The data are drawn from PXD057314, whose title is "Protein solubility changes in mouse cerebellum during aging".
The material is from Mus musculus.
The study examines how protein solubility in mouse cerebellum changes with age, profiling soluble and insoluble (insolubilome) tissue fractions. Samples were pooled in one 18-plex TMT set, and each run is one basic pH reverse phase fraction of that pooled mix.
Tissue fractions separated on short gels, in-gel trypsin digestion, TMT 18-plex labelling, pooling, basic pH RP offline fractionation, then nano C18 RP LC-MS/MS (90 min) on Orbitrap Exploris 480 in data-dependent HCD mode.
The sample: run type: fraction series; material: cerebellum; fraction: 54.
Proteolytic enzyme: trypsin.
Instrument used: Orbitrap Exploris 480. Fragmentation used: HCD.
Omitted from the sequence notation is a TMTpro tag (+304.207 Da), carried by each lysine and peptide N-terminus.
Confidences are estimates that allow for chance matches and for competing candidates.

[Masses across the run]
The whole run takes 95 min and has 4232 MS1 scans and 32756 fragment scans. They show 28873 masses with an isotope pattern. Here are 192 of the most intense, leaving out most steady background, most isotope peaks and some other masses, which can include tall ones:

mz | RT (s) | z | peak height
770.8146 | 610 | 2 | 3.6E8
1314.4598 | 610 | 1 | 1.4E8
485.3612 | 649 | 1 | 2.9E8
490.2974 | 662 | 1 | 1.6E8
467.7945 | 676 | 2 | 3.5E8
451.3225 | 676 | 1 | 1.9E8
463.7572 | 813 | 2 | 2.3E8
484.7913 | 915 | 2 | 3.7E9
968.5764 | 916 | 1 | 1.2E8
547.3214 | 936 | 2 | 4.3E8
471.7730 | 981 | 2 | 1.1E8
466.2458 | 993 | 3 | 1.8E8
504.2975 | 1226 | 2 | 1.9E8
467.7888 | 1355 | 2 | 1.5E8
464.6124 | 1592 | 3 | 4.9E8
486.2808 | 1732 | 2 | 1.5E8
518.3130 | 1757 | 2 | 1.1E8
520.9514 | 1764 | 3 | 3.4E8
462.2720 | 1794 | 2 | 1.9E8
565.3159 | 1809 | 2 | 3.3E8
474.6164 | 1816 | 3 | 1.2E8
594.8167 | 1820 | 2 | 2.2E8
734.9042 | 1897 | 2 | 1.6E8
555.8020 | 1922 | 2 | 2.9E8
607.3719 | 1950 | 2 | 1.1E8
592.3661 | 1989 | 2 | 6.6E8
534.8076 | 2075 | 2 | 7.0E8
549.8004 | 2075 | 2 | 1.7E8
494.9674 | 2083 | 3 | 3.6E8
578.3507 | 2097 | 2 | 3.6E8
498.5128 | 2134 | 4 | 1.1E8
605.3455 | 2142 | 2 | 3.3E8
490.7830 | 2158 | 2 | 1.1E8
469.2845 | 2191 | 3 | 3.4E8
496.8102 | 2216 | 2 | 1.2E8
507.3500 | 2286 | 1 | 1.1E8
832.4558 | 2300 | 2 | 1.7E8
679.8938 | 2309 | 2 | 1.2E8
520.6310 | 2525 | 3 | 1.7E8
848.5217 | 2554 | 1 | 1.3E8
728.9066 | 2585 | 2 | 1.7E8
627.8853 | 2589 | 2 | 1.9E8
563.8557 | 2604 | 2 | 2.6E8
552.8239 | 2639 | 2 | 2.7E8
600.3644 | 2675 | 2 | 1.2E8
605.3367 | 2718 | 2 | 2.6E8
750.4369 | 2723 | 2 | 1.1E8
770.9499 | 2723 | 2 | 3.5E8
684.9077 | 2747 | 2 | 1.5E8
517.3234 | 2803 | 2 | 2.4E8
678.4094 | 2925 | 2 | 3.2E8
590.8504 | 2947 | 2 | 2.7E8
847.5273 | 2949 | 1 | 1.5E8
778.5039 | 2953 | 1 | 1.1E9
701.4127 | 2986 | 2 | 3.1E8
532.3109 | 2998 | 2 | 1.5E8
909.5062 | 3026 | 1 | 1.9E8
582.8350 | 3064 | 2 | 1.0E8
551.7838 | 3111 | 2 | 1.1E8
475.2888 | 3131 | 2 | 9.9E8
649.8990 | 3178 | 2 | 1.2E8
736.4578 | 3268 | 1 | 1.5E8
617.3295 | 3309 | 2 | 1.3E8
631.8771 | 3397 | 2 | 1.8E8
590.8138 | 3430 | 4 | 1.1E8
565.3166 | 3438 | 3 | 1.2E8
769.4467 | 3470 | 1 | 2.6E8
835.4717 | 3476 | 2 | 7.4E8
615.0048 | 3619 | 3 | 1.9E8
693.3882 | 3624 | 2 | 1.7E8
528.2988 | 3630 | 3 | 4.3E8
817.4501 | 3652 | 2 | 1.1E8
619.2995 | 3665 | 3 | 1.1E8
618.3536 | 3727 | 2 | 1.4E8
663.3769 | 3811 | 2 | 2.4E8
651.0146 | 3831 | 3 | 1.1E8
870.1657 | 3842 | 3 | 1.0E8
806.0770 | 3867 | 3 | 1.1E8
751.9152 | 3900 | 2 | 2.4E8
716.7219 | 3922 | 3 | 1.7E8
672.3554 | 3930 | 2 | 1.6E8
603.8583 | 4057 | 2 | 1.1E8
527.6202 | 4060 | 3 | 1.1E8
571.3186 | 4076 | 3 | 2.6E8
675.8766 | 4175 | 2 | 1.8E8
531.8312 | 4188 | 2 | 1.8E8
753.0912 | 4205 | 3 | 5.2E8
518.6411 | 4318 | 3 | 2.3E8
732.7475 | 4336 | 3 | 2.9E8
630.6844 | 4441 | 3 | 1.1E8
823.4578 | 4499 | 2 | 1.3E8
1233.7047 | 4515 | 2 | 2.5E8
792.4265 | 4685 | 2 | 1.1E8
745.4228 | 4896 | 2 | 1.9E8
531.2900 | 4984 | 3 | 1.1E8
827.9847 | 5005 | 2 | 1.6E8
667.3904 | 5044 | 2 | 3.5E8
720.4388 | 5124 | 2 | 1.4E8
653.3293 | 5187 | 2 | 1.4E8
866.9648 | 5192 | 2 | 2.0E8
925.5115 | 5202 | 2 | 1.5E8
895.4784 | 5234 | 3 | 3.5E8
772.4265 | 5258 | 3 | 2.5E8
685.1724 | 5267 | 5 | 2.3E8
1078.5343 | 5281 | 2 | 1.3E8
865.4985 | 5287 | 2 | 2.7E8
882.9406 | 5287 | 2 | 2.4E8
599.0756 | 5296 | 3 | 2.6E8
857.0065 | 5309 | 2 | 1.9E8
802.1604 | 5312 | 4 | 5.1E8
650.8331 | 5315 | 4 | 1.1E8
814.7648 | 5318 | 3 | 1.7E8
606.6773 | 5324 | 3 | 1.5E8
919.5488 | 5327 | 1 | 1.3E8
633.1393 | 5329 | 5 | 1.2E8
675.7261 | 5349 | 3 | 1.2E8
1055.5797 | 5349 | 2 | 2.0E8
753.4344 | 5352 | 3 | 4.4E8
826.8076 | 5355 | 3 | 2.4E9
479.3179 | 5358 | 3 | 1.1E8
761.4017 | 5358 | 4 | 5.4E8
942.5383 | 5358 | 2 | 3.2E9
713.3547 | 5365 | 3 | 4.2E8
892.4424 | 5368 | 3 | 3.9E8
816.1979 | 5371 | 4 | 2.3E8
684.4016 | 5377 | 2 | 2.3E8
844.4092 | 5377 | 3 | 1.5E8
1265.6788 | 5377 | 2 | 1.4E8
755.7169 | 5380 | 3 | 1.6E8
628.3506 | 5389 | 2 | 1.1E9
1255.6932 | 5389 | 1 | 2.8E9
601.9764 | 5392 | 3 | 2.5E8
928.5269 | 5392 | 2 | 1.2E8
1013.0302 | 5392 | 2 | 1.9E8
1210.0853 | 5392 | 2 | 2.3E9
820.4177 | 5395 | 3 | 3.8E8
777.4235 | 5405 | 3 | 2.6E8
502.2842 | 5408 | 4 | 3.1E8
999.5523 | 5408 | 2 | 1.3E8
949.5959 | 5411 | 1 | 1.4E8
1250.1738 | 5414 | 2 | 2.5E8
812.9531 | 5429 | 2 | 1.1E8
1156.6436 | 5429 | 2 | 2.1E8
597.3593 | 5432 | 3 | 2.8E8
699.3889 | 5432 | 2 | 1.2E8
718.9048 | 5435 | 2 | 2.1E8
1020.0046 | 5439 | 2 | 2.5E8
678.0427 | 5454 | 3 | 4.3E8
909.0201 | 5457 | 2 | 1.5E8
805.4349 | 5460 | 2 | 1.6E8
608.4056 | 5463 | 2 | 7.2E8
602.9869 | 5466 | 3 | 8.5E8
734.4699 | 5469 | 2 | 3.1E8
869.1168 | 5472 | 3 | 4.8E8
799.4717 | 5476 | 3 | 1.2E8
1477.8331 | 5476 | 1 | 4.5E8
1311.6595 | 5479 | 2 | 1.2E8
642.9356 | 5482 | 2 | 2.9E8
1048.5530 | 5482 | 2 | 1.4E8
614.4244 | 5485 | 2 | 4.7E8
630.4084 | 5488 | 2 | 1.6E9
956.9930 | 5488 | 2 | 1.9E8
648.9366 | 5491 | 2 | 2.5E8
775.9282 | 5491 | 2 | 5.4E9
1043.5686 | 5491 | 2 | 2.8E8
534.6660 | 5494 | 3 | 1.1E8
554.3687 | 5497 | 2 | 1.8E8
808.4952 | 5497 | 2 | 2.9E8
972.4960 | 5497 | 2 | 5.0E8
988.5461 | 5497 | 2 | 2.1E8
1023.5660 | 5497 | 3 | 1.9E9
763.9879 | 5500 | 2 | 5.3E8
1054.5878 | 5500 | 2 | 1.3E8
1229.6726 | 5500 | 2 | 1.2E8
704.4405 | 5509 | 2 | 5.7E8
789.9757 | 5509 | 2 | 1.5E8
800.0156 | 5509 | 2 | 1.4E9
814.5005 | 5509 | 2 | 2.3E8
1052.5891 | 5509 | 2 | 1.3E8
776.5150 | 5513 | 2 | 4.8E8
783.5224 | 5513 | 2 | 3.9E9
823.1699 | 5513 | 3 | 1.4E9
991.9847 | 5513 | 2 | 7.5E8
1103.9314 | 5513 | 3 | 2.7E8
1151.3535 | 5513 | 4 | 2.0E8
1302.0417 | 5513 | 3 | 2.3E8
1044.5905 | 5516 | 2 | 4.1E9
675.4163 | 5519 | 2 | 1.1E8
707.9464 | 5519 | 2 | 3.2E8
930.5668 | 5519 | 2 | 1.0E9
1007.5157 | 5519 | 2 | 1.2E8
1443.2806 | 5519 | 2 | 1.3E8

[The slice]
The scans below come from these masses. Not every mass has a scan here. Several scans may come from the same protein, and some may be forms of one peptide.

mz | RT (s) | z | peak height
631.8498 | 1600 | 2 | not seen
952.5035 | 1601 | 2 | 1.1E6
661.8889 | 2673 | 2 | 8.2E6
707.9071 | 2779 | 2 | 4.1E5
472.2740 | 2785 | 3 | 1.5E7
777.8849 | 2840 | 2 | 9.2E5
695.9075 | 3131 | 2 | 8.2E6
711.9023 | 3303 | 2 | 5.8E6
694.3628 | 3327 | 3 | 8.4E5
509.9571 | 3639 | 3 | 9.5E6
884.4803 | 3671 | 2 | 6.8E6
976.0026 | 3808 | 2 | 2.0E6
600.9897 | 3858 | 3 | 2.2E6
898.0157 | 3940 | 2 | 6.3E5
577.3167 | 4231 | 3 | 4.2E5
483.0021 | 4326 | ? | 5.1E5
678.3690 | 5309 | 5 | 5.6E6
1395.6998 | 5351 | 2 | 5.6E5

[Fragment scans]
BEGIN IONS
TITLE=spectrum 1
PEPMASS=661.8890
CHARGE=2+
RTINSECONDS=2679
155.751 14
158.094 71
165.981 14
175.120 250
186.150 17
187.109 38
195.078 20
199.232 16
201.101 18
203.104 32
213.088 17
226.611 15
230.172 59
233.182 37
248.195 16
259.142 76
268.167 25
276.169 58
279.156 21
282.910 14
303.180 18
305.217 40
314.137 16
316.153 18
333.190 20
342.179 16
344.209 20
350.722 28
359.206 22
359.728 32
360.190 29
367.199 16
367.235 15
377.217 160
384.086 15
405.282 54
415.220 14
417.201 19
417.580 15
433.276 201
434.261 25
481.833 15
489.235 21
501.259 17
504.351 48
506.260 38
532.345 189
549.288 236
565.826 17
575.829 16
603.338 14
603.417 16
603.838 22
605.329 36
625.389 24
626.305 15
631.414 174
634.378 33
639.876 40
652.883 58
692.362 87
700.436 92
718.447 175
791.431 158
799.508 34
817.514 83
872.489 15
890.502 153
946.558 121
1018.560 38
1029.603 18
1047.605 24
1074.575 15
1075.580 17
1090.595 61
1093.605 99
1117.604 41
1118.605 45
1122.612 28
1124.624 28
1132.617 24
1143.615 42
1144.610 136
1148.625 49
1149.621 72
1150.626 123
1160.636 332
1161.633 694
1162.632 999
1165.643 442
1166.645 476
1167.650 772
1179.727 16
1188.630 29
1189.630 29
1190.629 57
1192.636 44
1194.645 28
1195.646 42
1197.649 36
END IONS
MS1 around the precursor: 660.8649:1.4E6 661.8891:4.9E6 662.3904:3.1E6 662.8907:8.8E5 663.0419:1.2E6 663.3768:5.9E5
Peptide candidates:
* QVVSVETTR (confidence 0.99)
Source protein: Echinoderm microtubule-associated protein-like 1 (Eml1, Q05BC3)
Identified fragments: {"158.094": "y1-NH3", "175.120": "y1", "259.142": "y2-NH3", "276.169": "y2", "305.217": "intact tag", "316.153": "internal SVE", "359.206": "y3-H2O", "360.190": "y3-NH3", "377.217": "y3", "405.282": "a1", "415.220": "internal VSVE", "417.201": "internal SVET", "433.276": "b1", "489.235": "y4-NH3", "504.351": "a2", "506.260": "y4", "532.345": "b2", "603.417": "a3", "605.329": "y5", "631.414": "b3", "652.883": "prec-H2O 2+", "692.362": "y6", "700.436": "b4-H2O", "718.447": "b4", "791.431": "y7", "799.508": "b5-H2O", "817.514": "b5", "872.489": "y8-H2O", "890.502": "y8", "946.558": "b6", "1029.603": "b7-H2O", "1047.605": "b7"}

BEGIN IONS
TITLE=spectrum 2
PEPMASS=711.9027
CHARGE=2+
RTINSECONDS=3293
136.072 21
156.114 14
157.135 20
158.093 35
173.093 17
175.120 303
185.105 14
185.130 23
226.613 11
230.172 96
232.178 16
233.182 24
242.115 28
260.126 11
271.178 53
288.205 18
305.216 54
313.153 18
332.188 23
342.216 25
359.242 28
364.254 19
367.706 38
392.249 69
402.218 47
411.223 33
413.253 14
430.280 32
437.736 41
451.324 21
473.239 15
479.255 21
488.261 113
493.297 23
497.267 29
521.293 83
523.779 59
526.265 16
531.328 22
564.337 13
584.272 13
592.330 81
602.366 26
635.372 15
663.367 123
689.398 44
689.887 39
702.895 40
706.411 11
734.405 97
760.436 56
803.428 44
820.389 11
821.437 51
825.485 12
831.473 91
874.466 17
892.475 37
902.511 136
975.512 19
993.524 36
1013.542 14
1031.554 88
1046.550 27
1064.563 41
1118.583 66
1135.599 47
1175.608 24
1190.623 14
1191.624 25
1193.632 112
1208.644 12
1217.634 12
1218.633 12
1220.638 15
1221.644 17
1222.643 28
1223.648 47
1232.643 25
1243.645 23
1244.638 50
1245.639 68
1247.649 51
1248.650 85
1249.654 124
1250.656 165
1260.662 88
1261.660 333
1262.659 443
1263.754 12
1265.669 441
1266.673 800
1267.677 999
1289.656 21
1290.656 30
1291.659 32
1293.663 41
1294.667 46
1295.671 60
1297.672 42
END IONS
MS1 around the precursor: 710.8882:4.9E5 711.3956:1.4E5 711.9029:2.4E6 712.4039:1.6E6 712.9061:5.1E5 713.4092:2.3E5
Peptide candidates:
* SEAAASATAALR (confidence 0.99)
Source protein: Junction-mediating and -regulatory protein (Jmy, Q9QXM1)
Identified fragments: {"158.093": "y1-NH3", "175.120": "y1", "242.115": "internal SAT-H2O", "260.126": "internal SAT", "271.178": "y2-NH3", "288.205": "y2", "305.216": "intact tag", "342.216": "y3-NH3", "359.242": "y3", "364.254": "a1", "392.249": "b1", "413.253": "y4-NH3", "430.280": "y4", "493.297": "a2", "521.293": "b2", "531.328": "y5", "564.337": "a3", "592.330": "b3", "602.366": "y6", "635.372": "a4", "663.367": "b4", "689.398": "y7", "702.895": "prec-H2O 2+", "706.411": "a5", "734.405": "b5", "760.436": "y8", "803.428": "b6-H2O", "821.437": "b6", "831.473": "y9", "874.466": "b7-H2O", "892.475": "b7", "902.511": "y10", "975.512": "b8-H2O", "993.524": "b8", "1013.542": "y11-H2O", "1031.554": "y11", "1046.550": "b9-H2O", "1064.563": "b9", "1135.599": "b10"}

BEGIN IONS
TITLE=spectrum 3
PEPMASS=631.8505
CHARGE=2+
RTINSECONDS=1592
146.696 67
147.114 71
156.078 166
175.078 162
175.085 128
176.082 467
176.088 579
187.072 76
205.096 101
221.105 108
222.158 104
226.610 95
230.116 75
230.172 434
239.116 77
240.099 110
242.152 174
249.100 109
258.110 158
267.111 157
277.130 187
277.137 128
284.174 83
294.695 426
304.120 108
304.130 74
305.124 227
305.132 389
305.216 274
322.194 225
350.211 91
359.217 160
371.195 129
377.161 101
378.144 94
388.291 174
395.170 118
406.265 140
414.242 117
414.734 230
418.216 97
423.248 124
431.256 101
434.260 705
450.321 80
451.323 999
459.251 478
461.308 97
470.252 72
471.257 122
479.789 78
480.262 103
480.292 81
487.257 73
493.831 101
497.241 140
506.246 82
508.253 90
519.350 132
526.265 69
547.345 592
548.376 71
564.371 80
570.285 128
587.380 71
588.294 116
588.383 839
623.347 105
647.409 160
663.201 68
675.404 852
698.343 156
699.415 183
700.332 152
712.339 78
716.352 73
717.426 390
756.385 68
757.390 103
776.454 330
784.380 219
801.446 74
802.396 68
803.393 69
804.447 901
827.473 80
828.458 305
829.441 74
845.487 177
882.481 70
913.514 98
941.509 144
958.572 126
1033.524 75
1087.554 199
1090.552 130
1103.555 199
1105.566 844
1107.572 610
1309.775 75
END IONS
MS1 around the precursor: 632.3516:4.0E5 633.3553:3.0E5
Peptide candidates:
* ELQHEFR (confidence 0.65)
* ELQEHFR (confidence 0.25)
Source protein: Uncharacterized protein (A430060F13Rik, Q8C517), if the peptide is right
Identified fragments for the leading candidate: {"305.216": "intact tag", "406.265": "a1", "434.260": "b1", "471.257": "b5 2+", "519.350": "a2", "547.345": "b2", "570.285": "y4-H2O", "588.294": "y4", "647.409": "a3", "675.404": "b3", "698.343": "y5-H2O", "716.352": "y5", "829.441": "y6", "913.514": "a5", "941.509": "b5"}

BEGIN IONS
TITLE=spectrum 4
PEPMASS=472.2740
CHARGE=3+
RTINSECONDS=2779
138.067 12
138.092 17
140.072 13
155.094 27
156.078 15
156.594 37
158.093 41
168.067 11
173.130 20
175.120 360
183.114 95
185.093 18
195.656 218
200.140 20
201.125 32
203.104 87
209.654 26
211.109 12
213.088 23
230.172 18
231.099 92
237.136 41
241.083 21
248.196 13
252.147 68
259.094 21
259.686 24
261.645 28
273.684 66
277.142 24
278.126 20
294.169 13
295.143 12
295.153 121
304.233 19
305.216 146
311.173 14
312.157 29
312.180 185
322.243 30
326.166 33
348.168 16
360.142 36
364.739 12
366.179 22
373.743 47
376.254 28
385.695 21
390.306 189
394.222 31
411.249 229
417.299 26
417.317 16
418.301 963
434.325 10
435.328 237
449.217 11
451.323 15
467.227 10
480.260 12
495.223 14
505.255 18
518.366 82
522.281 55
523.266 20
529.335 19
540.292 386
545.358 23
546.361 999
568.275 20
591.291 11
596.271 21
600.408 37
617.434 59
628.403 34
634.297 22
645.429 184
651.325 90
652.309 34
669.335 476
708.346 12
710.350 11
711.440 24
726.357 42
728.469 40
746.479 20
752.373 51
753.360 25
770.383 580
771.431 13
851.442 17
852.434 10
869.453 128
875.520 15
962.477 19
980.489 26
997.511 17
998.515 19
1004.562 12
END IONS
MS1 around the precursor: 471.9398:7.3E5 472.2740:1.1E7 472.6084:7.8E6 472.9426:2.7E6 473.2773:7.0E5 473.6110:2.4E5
Peptide candidates:
* IQVTEEVHR (confidence 0.99)
Source protein: Adenylate cyclase type 1 (Adcy1, O88444)
Identified fragments: {"156.594": "y2 2+", "158.093": "y1-NH3", "173.130": "internal VT-CO", "175.120": "y1", "183.114": "internal VT-H2O", "201.125": "internal VT", "203.104": "internal TE-CO", "213.088": "internal TE-H2O", "231.099": "internal TE", "237.136": "internal VH", "241.083": "internal EE-H2O", "259.094": "internal EE", "261.645": "y4-H2O 2+", "294.169": "y2-H2O", "295.153": "y2-NH3", "305.216": "intact tag", "312.180": "y2", "326.166": "y5-H2O 2+", "348.168": "internal EVH-H2O", "360.142": "internal TEE", "366.179": "internal EVH", "385.695": "y6 2+", "390.306": "a1", "394.222": "y3-NH3", "411.249": "y3", "418.301": "b1", "495.223": "internal EEVH", "518.366": "a2", "522.281": "y4-H2O", "523.266": "y4-NH3", "529.335": "b2-NH3", "540.292": "y4", "546.361": "b2", "617.434": "a3", "628.403": "b3-NH3", "645.429": "b3", "651.325": "y5-H2O", "652.309": "y5-NH3", "669.335": "y5", "728.469": "b4-H2O", "746.479": "b4", "752.373": "y6-H2O", "753.360": "y6-NH3", "770.383": "y6", "851.442": "y7-H2O", "852.434": "y7-NH3", "869.453": "y7", "875.520": "b5", "980.489": "y8-NH3", "997.511": "y8", "998.515": "y8 isotope", "1004.562": "b6"}

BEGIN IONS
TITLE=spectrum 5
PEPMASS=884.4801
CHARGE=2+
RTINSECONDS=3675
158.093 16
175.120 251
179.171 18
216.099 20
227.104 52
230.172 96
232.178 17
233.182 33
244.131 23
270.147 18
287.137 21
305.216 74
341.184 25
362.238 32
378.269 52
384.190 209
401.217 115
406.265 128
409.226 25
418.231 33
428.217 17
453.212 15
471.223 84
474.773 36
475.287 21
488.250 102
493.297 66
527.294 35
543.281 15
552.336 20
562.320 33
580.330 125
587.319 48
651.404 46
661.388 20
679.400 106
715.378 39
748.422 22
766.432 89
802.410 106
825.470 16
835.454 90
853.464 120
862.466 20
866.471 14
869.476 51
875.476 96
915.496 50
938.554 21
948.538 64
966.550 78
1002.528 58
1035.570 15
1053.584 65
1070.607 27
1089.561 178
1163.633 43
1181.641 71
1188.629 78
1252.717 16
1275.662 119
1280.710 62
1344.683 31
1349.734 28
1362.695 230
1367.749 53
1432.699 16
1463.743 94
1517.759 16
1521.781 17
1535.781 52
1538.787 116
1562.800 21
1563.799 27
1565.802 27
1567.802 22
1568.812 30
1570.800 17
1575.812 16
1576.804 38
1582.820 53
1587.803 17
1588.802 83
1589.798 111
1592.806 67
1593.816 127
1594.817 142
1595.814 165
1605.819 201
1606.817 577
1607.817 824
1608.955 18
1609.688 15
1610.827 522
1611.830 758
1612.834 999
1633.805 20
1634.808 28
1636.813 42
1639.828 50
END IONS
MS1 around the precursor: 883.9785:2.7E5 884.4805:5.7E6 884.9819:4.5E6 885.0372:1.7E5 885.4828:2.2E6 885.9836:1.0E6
Peptide candidates:
* TSSVSSISQVSPER (confidence 0.99)
Source protein: Phosphatidylinositol 4-kinase alpha (Pi4ka, E9Q3L2)
Identified fragments: {"158.093": "y1-NH3", "175.120": "y1", "287.137": "y2-NH3", "305.216": "intact tag", "378.269": "a1", "384.190": "y3-NH3", "401.217": "y3", "406.265": "b1", "471.223": "y4-NH3", "475.287": "b2-H2O", "488.250": "y4", "493.297": "b2", "552.336": "a3", "562.320": "b3-H2O", "580.330": "b3", "587.319": "y5", "651.404": "a4", "661.388": "b4-H2O", "679.400": "b4", "715.378": "y6", "748.422": "b5-H2O", "766.432": "b5", "802.410": "y7", "825.470": "a6", "835.454": "b6-H2O", "853.464": "b6", "875.476": "prec-H2O 2+", "915.496": "y8", "938.554": "a7", "948.538": "b7-H2O", "966.550": "b7", "1002.528": "y9", "1035.570": "b8-H2O", "1053.584": "b8", "1089.561": "y10", "1163.633": "b9-H2O", "1181.641": "b9", "1188.629": "y11", "1252.717": "a10", "1275.662": "y12", "1280.710": "b10", "1344.683": "y13-H2O", "1349.734": "b11-H2O", "1362.695": "y13", "1367.749": "b11", "1576.804": "b13-NH3"}

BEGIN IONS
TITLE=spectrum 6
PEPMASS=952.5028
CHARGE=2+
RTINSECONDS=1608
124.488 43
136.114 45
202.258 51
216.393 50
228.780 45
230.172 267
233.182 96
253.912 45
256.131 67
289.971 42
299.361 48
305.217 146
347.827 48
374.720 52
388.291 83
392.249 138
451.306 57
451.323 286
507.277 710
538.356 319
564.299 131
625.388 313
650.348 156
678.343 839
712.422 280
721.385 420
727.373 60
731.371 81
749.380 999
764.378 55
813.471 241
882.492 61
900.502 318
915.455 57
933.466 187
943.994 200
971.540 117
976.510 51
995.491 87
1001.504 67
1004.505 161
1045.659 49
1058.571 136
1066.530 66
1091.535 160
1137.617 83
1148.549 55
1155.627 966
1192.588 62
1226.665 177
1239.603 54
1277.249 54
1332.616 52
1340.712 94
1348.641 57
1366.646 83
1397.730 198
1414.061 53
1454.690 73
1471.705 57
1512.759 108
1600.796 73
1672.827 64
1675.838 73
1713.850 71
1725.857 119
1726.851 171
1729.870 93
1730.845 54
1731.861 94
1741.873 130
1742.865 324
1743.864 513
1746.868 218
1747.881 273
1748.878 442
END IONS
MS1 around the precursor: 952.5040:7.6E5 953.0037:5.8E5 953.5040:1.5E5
Peptide candidates:
* SDGNAPSASTSSSK (confidence 0.99)
Source protein: RNA-binding protein 15 (Rbm15, Q0VBL3)
Identified fragments: {"256.131": "internal APS", "305.217": "intact tag", "392.249": "b1", "451.323": "y1", "507.277": "b2", "538.356": "y2", "564.299": "b3", "625.388": "y3", "650.348": "a4", "678.343": "b4", "712.422": "y4", "721.385": "a5", "731.371": "b5-H2O", "749.380": "b5", "813.471": "y5", "882.492": "y6-H2O", "900.502": "y6", "915.455": "b7-H2O", "933.466": "b7", "943.994": "prec-NH3 2+", "971.540": "y7", "976.510": "a8", "1004.505": "b8", "1058.571": "y8", "1091.535": "b9", "1137.617": "y9-H2O", "1155.627": "y9", "1192.588": "b10", "1226.665": "y10", "1340.712": "y11", "1348.641": "b12-H2O", "1366.646": "b12", "1397.730": "y12", "1512.759": "y13"}

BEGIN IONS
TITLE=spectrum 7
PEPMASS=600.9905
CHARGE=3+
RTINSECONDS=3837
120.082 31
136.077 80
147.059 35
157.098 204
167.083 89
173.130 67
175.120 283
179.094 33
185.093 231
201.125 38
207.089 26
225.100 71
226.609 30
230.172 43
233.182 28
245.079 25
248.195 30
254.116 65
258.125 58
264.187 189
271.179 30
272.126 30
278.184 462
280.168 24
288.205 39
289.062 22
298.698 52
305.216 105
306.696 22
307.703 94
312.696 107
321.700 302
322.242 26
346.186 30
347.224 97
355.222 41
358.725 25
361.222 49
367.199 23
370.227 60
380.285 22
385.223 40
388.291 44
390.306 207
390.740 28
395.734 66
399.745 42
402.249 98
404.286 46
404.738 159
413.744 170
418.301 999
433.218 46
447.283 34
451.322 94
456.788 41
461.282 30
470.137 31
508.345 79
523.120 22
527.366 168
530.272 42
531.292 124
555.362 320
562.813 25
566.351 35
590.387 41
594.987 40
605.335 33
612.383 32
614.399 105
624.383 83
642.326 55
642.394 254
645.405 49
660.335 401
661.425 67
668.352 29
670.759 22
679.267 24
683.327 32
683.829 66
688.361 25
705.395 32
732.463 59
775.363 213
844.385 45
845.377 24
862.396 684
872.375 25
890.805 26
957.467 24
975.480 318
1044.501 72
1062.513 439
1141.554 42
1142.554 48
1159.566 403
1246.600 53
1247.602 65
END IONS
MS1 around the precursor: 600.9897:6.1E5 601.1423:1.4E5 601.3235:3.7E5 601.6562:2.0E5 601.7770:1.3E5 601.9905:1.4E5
Peptide candidates:
* LHSPSLSDEENLR (confidence 0.99)
Source protein: 6-pyruvoyl tetrahydrobiopterin synthase (Pts, Q9R1Z7)
Identified fragments: {"157.098": "internal SP-CO", "167.083": "internal SP-H2O", "173.130": "internal SL-CO", "175.120": "y1", "185.093": "internal SP", "201.125": "internal SL", "207.089": "internal HS-H2O", "225.100": "internal HS", "245.079": "internal DE", "254.116": "internal SPS-H2O", "271.179": "y2-NH3", "272.126": "internal SPS", "278.184": "b2 2+", "288.205": "y2", "305.216": "intact tag", "312.696": "b3-H2O 2+", "321.700": "b3 2+", "361.222": "b4-H2O 2+", "370.227": "b4 2+", "385.223": "y3-NH3", "390.306": "a1", "402.249": "y3", "404.738": "b5-H2O 2+", "413.744": "b5 2+", "418.301": "b1", "461.282": "b6-H2O 2+", "527.366": "a2", "531.292": "y4", "555.362": "b2", "594.987": "prec-H2O 3+", "614.399": "a3", "624.383": "b3-H2O", "642.326": "y5-H2O", "642.394": "b3", "660.335": "y5", "683.327": "y12-H2O 2+", "775.363": "y6", "844.385": "y7-H2O", "845.377": "y7-NH3", "862.396": "y7", "957.467": "y8-H2O", "975.480": "y8", "1044.501": "y9-H2O", "1062.513": "y9", "1141.554": "y10-H2O", "1142.554": "y10-H2O isotope", "1159.566": "y10", "1246.600": "y11", "1247.602": "y11 isotope"}

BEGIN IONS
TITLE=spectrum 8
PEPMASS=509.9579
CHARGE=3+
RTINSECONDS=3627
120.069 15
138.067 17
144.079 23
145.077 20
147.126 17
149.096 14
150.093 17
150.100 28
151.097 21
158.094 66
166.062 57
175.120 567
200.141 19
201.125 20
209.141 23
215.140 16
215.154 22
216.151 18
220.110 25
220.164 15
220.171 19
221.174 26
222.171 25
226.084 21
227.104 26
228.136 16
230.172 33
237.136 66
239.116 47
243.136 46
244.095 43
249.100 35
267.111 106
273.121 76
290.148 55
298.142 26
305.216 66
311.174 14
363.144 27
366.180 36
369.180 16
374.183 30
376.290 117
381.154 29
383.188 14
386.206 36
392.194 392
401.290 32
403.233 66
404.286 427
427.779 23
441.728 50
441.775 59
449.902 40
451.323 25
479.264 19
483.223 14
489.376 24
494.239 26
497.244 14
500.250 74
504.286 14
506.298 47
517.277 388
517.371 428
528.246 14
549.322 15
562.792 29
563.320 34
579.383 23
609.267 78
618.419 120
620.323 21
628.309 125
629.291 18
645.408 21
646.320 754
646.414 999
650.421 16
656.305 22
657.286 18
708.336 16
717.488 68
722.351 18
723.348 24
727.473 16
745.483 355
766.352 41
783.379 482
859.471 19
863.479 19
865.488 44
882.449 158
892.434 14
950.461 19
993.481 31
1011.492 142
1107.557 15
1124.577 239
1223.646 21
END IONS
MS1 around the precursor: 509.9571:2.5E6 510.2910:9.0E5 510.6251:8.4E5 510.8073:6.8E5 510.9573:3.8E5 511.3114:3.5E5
Peptide candidates:
* VLEVHENLDR (confidence 0.99)
Source protein: Coiled-coil domain-containing protein 85C (Ccdc85c, E9Q6B2)
Identified fragments: {"158.094": "y1-NH3", "175.120": "y1", "200.141": "internal NL-CO", "209.141": "internal VH-CO", "215.140": "internal LE-CO", "226.084": "internal EN-H2O", "228.136": "internal NL", "237.136": "internal VH", "239.116": "internal HE-CO", "243.136": "internal LE", "244.095": "internal EN", "249.100": "internal HE-H2O", "267.111": "internal HE", "273.121": "y2-NH3", "290.148": "y2", "305.216": "intact tag", "363.144": "internal HEN-H2O", "366.180": "internal EVH", "376.290": "a1", "381.154": "internal HEN", "383.188": "y6-H2O 2+", "386.206": "y3-NH3", "392.194": "y6 2+", "403.233": "y3", "404.286": "b1", "441.728": "y7 2+", "441.775": "b5 2+", "479.264": "internal LEVH", "489.376": "a2", "494.239": "internal HENL", "497.244": "y8-H2O 2+", "500.250": "y4-NH3", "504.286": "prec-NH3 3+", "506.298": "b6 2+", "517.277": "y4", "517.371": "b2", "562.792": "y9 2+", "563.320": "b7 2+", "618.419": "a3", "628.309": "y5-H2O", "629.291": "y5-NH3", "646.320": "y5", "646.414": "b3", "717.488": "a4", "727.473": "b4-H2O", "745.483": "b4", "766.352": "y6-NH3", "783.379": "y6", "882.449": "y7", "993.481": "y8-H2O", "1011.492": "y8", "1107.557": "y9-NH3", "1124.577": "y9"}

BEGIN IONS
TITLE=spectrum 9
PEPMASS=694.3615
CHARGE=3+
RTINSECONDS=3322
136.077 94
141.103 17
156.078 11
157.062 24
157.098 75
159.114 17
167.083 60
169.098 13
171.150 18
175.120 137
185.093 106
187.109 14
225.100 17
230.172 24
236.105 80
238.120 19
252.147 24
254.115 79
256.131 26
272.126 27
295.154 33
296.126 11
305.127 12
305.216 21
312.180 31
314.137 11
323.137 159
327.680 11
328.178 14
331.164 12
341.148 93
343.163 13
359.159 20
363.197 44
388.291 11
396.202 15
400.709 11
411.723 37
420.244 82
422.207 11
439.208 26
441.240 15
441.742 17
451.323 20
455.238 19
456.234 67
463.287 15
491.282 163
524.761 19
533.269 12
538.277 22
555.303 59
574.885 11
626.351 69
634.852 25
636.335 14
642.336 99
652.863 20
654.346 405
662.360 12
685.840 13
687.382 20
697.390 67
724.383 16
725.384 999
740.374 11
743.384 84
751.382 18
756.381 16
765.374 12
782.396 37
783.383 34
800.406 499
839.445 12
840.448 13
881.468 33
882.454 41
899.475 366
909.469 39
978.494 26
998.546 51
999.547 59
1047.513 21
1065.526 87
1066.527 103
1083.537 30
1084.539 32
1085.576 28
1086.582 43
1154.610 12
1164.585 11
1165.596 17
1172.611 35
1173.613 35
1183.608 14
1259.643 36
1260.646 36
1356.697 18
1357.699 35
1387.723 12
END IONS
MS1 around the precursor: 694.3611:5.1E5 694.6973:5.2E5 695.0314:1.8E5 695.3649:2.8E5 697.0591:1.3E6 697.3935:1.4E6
Peptide candidates:
* DAYAPSSSVVGTSVGSHR (confidence 0.99)
Source protein: RNA-binding protein 15 (Rbm15, Q0VBL3)
Identified fragments: {"136.077": "imm. Y", "141.103": "internal AP-CO", "157.098": "internal VG", "159.114": "internal SV-CO", "167.083": "internal PS-H2O", "169.098": "internal AP", "175.120": "y1", "185.093": "internal PS", "187.109": "internal SV", "225.100": "internal SH", "238.120": "internal APS-H2O", "254.115": "internal PSS-H2O", "256.131": "internal APS", "272.126": "internal PSS", "295.154": "y2-NH3", "305.216": "intact tag", "312.180": "y2", "331.164": "internal SVGS", "343.163": "internal APSS", "359.159": "internal PSSS", "400.709": "y8 2+", "420.244": "b1", "439.208": "y4-NH3", "441.240": "y9-H2O 2+", "456.234": "y4", "463.287": "a2", "491.282": "b2", "538.277": "y5-NH3", "555.303": "y5", "626.351": "a3", "636.335": "b3-H2O", "642.336": "y6", "654.346": "b3", "697.390": "a4", "725.384": "b4", "743.384": "y7", "782.396": "y8-H2O", "783.383": "y8-NH3", "800.406": "y8", "881.468": "y9-H2O", "882.454": "y9-NH3", "899.475": "y9", "909.469": "b6", "978.494": "b7-H2O", "998.546": "y10", "999.547": "y10 isotope", "1065.526": "b8-H2O", "1066.527": "b8-H2O isotope", "1083.537": "b8", "1084.539": "b8 isotope", "1085.576": "y11", "1164.585": "b9-H2O", "1172.611": "y12", "1173.613": "y12 isotope", "1259.643": "y13", "1260.646": "y13 isotope", "1356.697": "y14"}

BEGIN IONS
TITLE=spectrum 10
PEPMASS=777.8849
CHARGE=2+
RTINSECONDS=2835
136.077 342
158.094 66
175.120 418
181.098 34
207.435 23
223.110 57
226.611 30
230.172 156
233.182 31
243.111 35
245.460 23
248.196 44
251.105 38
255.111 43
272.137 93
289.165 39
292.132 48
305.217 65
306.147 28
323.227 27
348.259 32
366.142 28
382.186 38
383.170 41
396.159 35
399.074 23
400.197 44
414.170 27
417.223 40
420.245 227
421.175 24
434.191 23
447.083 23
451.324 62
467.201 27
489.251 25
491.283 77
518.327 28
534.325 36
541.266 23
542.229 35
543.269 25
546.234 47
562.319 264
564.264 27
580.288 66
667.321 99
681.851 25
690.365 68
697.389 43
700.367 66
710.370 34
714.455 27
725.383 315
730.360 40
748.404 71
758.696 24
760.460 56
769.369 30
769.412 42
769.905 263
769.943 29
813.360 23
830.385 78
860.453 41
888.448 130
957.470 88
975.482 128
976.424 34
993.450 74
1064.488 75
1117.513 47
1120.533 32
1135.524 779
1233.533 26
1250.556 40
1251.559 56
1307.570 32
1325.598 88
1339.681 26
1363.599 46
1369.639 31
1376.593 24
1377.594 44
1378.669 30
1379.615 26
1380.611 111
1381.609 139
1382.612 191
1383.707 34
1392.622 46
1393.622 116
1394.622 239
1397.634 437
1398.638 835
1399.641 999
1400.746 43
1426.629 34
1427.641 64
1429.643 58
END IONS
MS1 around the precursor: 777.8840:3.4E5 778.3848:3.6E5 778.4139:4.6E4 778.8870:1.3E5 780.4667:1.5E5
Peptide candidates:
* DAAYYSYQNR (confidence 0.99)
Source protein: Histone lysine acetyltransferase CREBBP (Crebbp, P45481)
Identified fragments: {"136.077": "imm. Y", "158.094": "y1-NH3", "175.120": "y1", "272.137": "y2-NH3", "289.165": "y2", "305.217": "intact tag", "306.147": "internal AAY", "396.159": "internal YYS-H2O", "400.197": "y3-NH3", "414.170": "internal YYS", "417.223": "y3", "420.245": "b1", "491.283": "b2", "534.325": "a3", "542.229": "internal YSYQ", "562.319": "b3", "580.288": "y4", "667.321": "y5", "697.389": "a4", "725.383": "b4", "769.369": "prec-NH3 2+", "813.360": "y6-NH3", "830.385": "y6", "860.453": "a5", "888.448": "b5", "957.470": "b6-H2O", "975.482": "b6", "976.424": "y7-NH3", "993.450": "y7", "1064.488": "y8", "1117.513": "y9-H2O", "1120.533": "b7-H2O", "1135.524": "y9"}

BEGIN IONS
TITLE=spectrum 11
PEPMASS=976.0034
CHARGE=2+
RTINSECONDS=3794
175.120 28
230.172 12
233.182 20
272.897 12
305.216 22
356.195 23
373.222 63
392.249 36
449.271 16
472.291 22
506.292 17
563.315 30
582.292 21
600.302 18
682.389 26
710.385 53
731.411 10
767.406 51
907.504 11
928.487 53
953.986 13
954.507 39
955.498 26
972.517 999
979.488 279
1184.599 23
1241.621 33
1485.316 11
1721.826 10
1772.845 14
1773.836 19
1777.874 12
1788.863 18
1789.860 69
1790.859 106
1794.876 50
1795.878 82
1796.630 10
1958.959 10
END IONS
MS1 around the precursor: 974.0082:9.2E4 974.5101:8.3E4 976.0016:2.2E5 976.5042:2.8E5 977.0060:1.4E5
Peptide candidates:
* SGGGFGPDPGSGTTVPTR (confidence 0.99)
Source protein: Sentrin-specific protease 3 (Senp3, Q9EP97)
Identified fragments: {"175.120": "y1", "305.216": "intact tag", "356.195": "y3-NH3", "373.222": "y3", "392.249": "b1", "449.271": "b2", "472.291": "y4", "506.292": "b3", "563.315": "b4", "682.389": "a5", "710.385": "b5", "731.411": "y7", "767.406": "b6", "954.507": "y10-H2O", "955.498": "y10-NH3", "972.517": "y10", "979.488": "b8", "1184.599": "y12", "1241.621": "y13"}

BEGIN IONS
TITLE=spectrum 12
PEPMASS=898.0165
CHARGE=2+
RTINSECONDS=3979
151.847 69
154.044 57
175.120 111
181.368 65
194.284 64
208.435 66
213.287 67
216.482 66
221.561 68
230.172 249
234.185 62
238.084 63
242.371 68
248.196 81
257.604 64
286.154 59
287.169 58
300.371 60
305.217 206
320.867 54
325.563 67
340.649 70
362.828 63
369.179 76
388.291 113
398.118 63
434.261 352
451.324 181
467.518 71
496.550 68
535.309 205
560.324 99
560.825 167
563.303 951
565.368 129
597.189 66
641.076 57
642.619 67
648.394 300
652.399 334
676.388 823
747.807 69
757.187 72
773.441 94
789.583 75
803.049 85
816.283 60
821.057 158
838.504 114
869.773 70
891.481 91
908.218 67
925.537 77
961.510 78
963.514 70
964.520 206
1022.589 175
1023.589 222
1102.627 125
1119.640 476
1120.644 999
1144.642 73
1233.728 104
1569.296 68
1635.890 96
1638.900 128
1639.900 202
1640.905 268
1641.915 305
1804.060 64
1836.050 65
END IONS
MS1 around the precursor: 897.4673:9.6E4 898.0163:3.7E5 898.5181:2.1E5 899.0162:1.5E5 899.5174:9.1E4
Peptide candidates:
* EELPPSSVSNK (confidence 0.99)
Source protein: RAB11-binding protein RELCH (Relch, Q148V7)
Identified fragments: {"305.217": "intact tag", "369.179": "internal PPSS", "434.261": "b1", "451.324": "y1", "535.309": "a2", "560.324": "y8 2+", "563.303": "b2", "565.368": "y2", "648.394": "a3", "652.399": "y3", "676.388": "b3", "773.441": "b4", "838.504": "y5", "925.537": "y6", "1022.589": "y7", "1023.589": "y7 isotope", "1119.640": "y8"}

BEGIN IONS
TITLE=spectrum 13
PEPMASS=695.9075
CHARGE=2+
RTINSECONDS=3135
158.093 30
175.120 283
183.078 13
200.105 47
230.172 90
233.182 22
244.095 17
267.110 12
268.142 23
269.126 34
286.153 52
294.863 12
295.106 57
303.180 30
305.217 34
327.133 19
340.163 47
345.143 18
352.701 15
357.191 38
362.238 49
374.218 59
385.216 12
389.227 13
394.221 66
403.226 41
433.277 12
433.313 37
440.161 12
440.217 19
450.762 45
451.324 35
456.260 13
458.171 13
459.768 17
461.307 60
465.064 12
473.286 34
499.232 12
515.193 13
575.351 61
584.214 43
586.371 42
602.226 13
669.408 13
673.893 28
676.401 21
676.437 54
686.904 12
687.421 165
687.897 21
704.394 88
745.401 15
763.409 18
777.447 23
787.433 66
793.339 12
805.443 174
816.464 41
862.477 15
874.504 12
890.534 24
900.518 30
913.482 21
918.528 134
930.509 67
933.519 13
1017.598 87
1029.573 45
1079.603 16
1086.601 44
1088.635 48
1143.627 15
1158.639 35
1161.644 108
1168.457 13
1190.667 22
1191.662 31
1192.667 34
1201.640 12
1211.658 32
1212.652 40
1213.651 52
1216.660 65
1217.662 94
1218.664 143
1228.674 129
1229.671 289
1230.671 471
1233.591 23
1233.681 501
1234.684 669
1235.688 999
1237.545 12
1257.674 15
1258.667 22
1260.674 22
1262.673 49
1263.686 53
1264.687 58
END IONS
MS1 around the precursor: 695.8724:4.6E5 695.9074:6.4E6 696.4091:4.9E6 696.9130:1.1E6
Peptide candidates:
* GVNETLVAQR (confidence 0.99)
Source protein: RAB11-binding protein RELCH (Relch, Q148V7)
Identified fragments: {"158.093": "y1-NH3", "175.120": "y1", "286.153": "y2-NH3", "303.180": "y2", "305.217": "intact tag", "327.133": "internal NET-H2O", "345.143": "internal NET", "357.191": "y3-NH3", "362.238": "b1", "374.218": "y3", "433.313": "a2", "456.260": "y4-NH3", "461.307": "b2", "473.286": "y4", "575.351": "b3", "586.371": "y5", "669.408": "y6-H2O", "676.401": "a4", "686.904": "prec-H2O 2+", "687.421": "y6", "704.394": "b4", "777.447": "a5", "787.433": "b5-H2O", "805.443": "b5", "816.464": "y7", "890.534": "a6", "900.518": "b6-H2O", "913.482": "y8-NH3", "918.528": "b6", "930.509": "y8", "1017.598": "b7", "1029.573": "y9", "1088.635": "b8"}

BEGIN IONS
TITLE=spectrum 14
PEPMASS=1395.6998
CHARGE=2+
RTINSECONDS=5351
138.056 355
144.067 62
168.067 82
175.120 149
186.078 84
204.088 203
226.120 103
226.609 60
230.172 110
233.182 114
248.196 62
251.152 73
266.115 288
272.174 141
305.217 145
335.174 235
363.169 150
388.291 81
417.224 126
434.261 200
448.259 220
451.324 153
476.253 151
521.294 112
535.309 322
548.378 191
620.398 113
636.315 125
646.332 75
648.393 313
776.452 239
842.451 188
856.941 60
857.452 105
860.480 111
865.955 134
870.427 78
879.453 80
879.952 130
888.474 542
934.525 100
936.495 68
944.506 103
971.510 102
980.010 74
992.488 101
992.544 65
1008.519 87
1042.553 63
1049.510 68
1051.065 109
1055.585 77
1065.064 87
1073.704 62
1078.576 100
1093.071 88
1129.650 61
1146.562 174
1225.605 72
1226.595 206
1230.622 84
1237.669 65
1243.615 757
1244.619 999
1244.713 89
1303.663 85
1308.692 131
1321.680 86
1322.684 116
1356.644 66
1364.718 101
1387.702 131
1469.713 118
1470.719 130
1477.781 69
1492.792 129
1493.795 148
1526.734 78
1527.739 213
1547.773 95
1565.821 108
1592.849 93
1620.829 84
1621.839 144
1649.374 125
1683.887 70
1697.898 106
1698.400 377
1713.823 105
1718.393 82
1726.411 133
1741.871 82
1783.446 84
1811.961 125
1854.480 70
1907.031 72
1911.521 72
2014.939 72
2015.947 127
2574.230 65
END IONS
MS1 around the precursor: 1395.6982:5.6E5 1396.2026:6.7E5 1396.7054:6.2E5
Peptide candidates:
* ETIQGTGSWGPEPPGPGTTYSNPR (confidence 0.99)
Source protein: Sentrin-specific protease 3 (Senp3, Q9EP97)
Identified fragments: {"175.120": "y1", "272.174": "y2", "305.217": "intact tag", "434.261": "b1", "535.309": "b2", "620.398": "a3", "636.315": "y5", "648.393": "b3", "776.452": "b4", "934.525": "b6", "992.488": "y9", "1049.510": "y10", "1078.576": "b8", "1146.562": "y11", "1225.605": "y12-H2O", "1226.595": "y12-NH3", "1243.615": "y12", "1244.619": "y12 isotope", "1303.663": "b10-H2O", "1321.680": "b10", "1322.684": "b10 isotope", "1469.713": "y14", "1470.719": "y14 isotope", "1526.734": "y15", "1547.773": "b12", "1741.871": "b14", "2014.939": "y20", "2015.947": "y20 isotope"}

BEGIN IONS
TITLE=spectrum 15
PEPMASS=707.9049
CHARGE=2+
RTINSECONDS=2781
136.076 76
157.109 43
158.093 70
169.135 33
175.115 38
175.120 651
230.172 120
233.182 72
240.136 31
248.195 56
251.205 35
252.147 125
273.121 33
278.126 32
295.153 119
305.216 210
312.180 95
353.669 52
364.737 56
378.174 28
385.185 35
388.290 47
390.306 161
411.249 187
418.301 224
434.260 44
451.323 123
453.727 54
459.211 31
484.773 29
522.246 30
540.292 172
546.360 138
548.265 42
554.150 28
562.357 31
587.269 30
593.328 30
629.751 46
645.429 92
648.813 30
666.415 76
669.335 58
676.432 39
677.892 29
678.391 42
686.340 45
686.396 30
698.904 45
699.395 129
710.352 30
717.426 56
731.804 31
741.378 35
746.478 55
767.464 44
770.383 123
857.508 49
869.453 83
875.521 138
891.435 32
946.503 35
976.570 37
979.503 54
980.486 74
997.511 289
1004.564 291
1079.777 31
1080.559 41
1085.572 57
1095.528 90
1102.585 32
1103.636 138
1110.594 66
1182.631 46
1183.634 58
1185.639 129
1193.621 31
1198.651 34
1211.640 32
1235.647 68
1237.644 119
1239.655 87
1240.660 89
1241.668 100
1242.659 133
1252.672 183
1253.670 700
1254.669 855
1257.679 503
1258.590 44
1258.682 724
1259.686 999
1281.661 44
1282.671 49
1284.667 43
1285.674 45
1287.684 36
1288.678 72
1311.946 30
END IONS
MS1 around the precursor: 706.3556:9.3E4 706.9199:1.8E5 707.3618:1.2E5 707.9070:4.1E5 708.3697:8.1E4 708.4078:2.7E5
Same neutral mass as scan 4, in a different charge state and at about the same time. Recurring here: scan 4's y1, y2, y3, y4, y5, y6, y7 and y8.
Peptide candidates:
* IQVTEEVHR (confidence 0.99)
Source protein: Adenylate cyclase type 1 (Adcy1, O88444)
Identified fragments: {"157.109": "y1-H2O", "158.093": "y1-NH3", "175.120": "y1", "295.153": "y2-NH3", "305.216": "intact tag", "312.180": "y2", "390.306": "a1", "411.249": "y3", "418.301": "b1", "459.211": "internal VTEE", "540.292": "y4", "546.360": "b2", "645.429": "b3", "669.335": "y5", "698.904": "prec-H2O 2+", "699.395": "prec-NH3 2+", "746.478": "b4", "770.383": "y6", "857.508": "b5-H2O", "869.453": "y7", "875.521": "b5", "976.570": "a6", "979.503": "y8-H2O", "980.486": "y8-NH3", "997.511": "y8", "1004.564": "b6", "1103.636": "b7"}

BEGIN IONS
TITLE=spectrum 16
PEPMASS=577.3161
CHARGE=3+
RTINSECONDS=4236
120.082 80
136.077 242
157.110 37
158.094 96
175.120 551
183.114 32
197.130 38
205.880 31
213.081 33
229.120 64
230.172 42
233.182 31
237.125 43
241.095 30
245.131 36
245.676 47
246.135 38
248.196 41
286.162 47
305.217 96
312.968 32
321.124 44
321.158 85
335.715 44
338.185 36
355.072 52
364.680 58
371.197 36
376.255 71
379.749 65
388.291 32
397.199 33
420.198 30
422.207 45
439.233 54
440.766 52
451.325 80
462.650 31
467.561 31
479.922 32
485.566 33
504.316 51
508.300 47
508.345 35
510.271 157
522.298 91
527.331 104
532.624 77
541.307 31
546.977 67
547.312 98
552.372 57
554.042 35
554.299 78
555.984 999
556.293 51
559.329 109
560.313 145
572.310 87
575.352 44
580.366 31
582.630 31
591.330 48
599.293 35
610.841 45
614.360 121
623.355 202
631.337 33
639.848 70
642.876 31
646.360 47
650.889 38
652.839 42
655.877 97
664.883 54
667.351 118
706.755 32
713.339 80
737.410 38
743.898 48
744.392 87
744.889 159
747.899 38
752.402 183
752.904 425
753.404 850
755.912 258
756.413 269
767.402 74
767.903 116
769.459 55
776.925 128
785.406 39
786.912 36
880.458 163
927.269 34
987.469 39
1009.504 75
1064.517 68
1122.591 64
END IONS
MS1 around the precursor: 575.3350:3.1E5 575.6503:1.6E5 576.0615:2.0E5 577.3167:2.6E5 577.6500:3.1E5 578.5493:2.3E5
Peptide candidates:
* M[Oxidation]RLEQEIATYR (confidence 0.99)
Source protein: Keratin-like protein KRT222 (Krt222, Q8CCX5) (or a close relative)
Identified fragments: {"136.077": "imm. Y", "157.110": "y1-H2O", "158.094": "y1-NH3", "175.120": "y1", "305.217": "intact tag", "321.158": "y2-NH3", "338.185": "y2", "371.197": "internal LEQ", "422.207": "y3-NH3", "439.233": "y3", "510.271": "y4", "554.299": "b6 2+", "555.984": "prec-CH4SO 3+", "580.366": "a2", "591.330": "b2-NH3", "610.841": "b7 2+", "623.355": "y5", "631.337": "y10-NH3 2+", "639.848": "y10 2+", "646.360": "b8 2+", "752.402": "y6", "880.458": "y7", "1009.504": "y8", "1122.591": "y9"}

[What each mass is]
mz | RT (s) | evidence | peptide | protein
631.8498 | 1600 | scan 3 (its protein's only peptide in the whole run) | ELQHEFR (uncertain) | Uncharacterized protein (Q8C517), if the peptide is right (rests on one peptide)
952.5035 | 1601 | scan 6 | SDGNAPSASTSSSK | Rbm15
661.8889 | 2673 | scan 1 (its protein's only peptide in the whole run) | QVVSVETTR | Eml1 (rests on one peptide)
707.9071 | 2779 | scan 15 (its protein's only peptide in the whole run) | IQVTEEVHR | Adcy1 (rests on one peptide)
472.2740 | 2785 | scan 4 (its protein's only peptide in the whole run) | IQVTEEVHR | Adcy1 (rests on one peptide)
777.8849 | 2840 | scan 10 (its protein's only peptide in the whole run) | DAAYYSYQNR | Crebbp (rests on one peptide)
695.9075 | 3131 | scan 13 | GVNETLVAQR | Relch
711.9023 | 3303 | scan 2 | SEAAASATAALR | Jmy
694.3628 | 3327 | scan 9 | DAYAPSSSVVGTSVGSHR | Rbm15
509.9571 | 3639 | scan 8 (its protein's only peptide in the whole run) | VLEVHENLDR | Ccdc85c (rests on one peptide)
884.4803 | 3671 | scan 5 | TSSVSSISQVSPER | Pi4ka
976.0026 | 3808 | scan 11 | SGGGFGPDPGSGTTVPTR | Senp3
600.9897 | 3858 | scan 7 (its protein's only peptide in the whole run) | LHSPSLSDEENLR | Pts (rests on one peptide)
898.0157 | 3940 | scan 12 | EELPPSSVSNK | Relch
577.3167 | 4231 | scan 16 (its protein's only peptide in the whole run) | M[Oxidation]RLEQEIATYR | Krt222 (or a close relative) (rests on one peptide)
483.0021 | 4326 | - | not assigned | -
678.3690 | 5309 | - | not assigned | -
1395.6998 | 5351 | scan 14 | ETIQGTGSWGPEPPGPGTTYSNPR | Senp3

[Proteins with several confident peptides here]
- Scans 6 and 9: 2 peptides of RNA-binding protein 15 (Rbm15, Q0VBL3). These scans cover residues 263-280 and 750-763 of its 962 residues.
- Scans 11 and 14: 2 peptides of Sentrin-specific protease 3 (Senp3, Q9EP97). These scans cover residues 3-26 and 42-59 of its 568 residues.
- Scans 12 and 13: 2 peptides of RAB11-binding protein RELCH (Relch, Q148V7). These scans cover residues 463-473 and 994-1003 of its 1216 residues.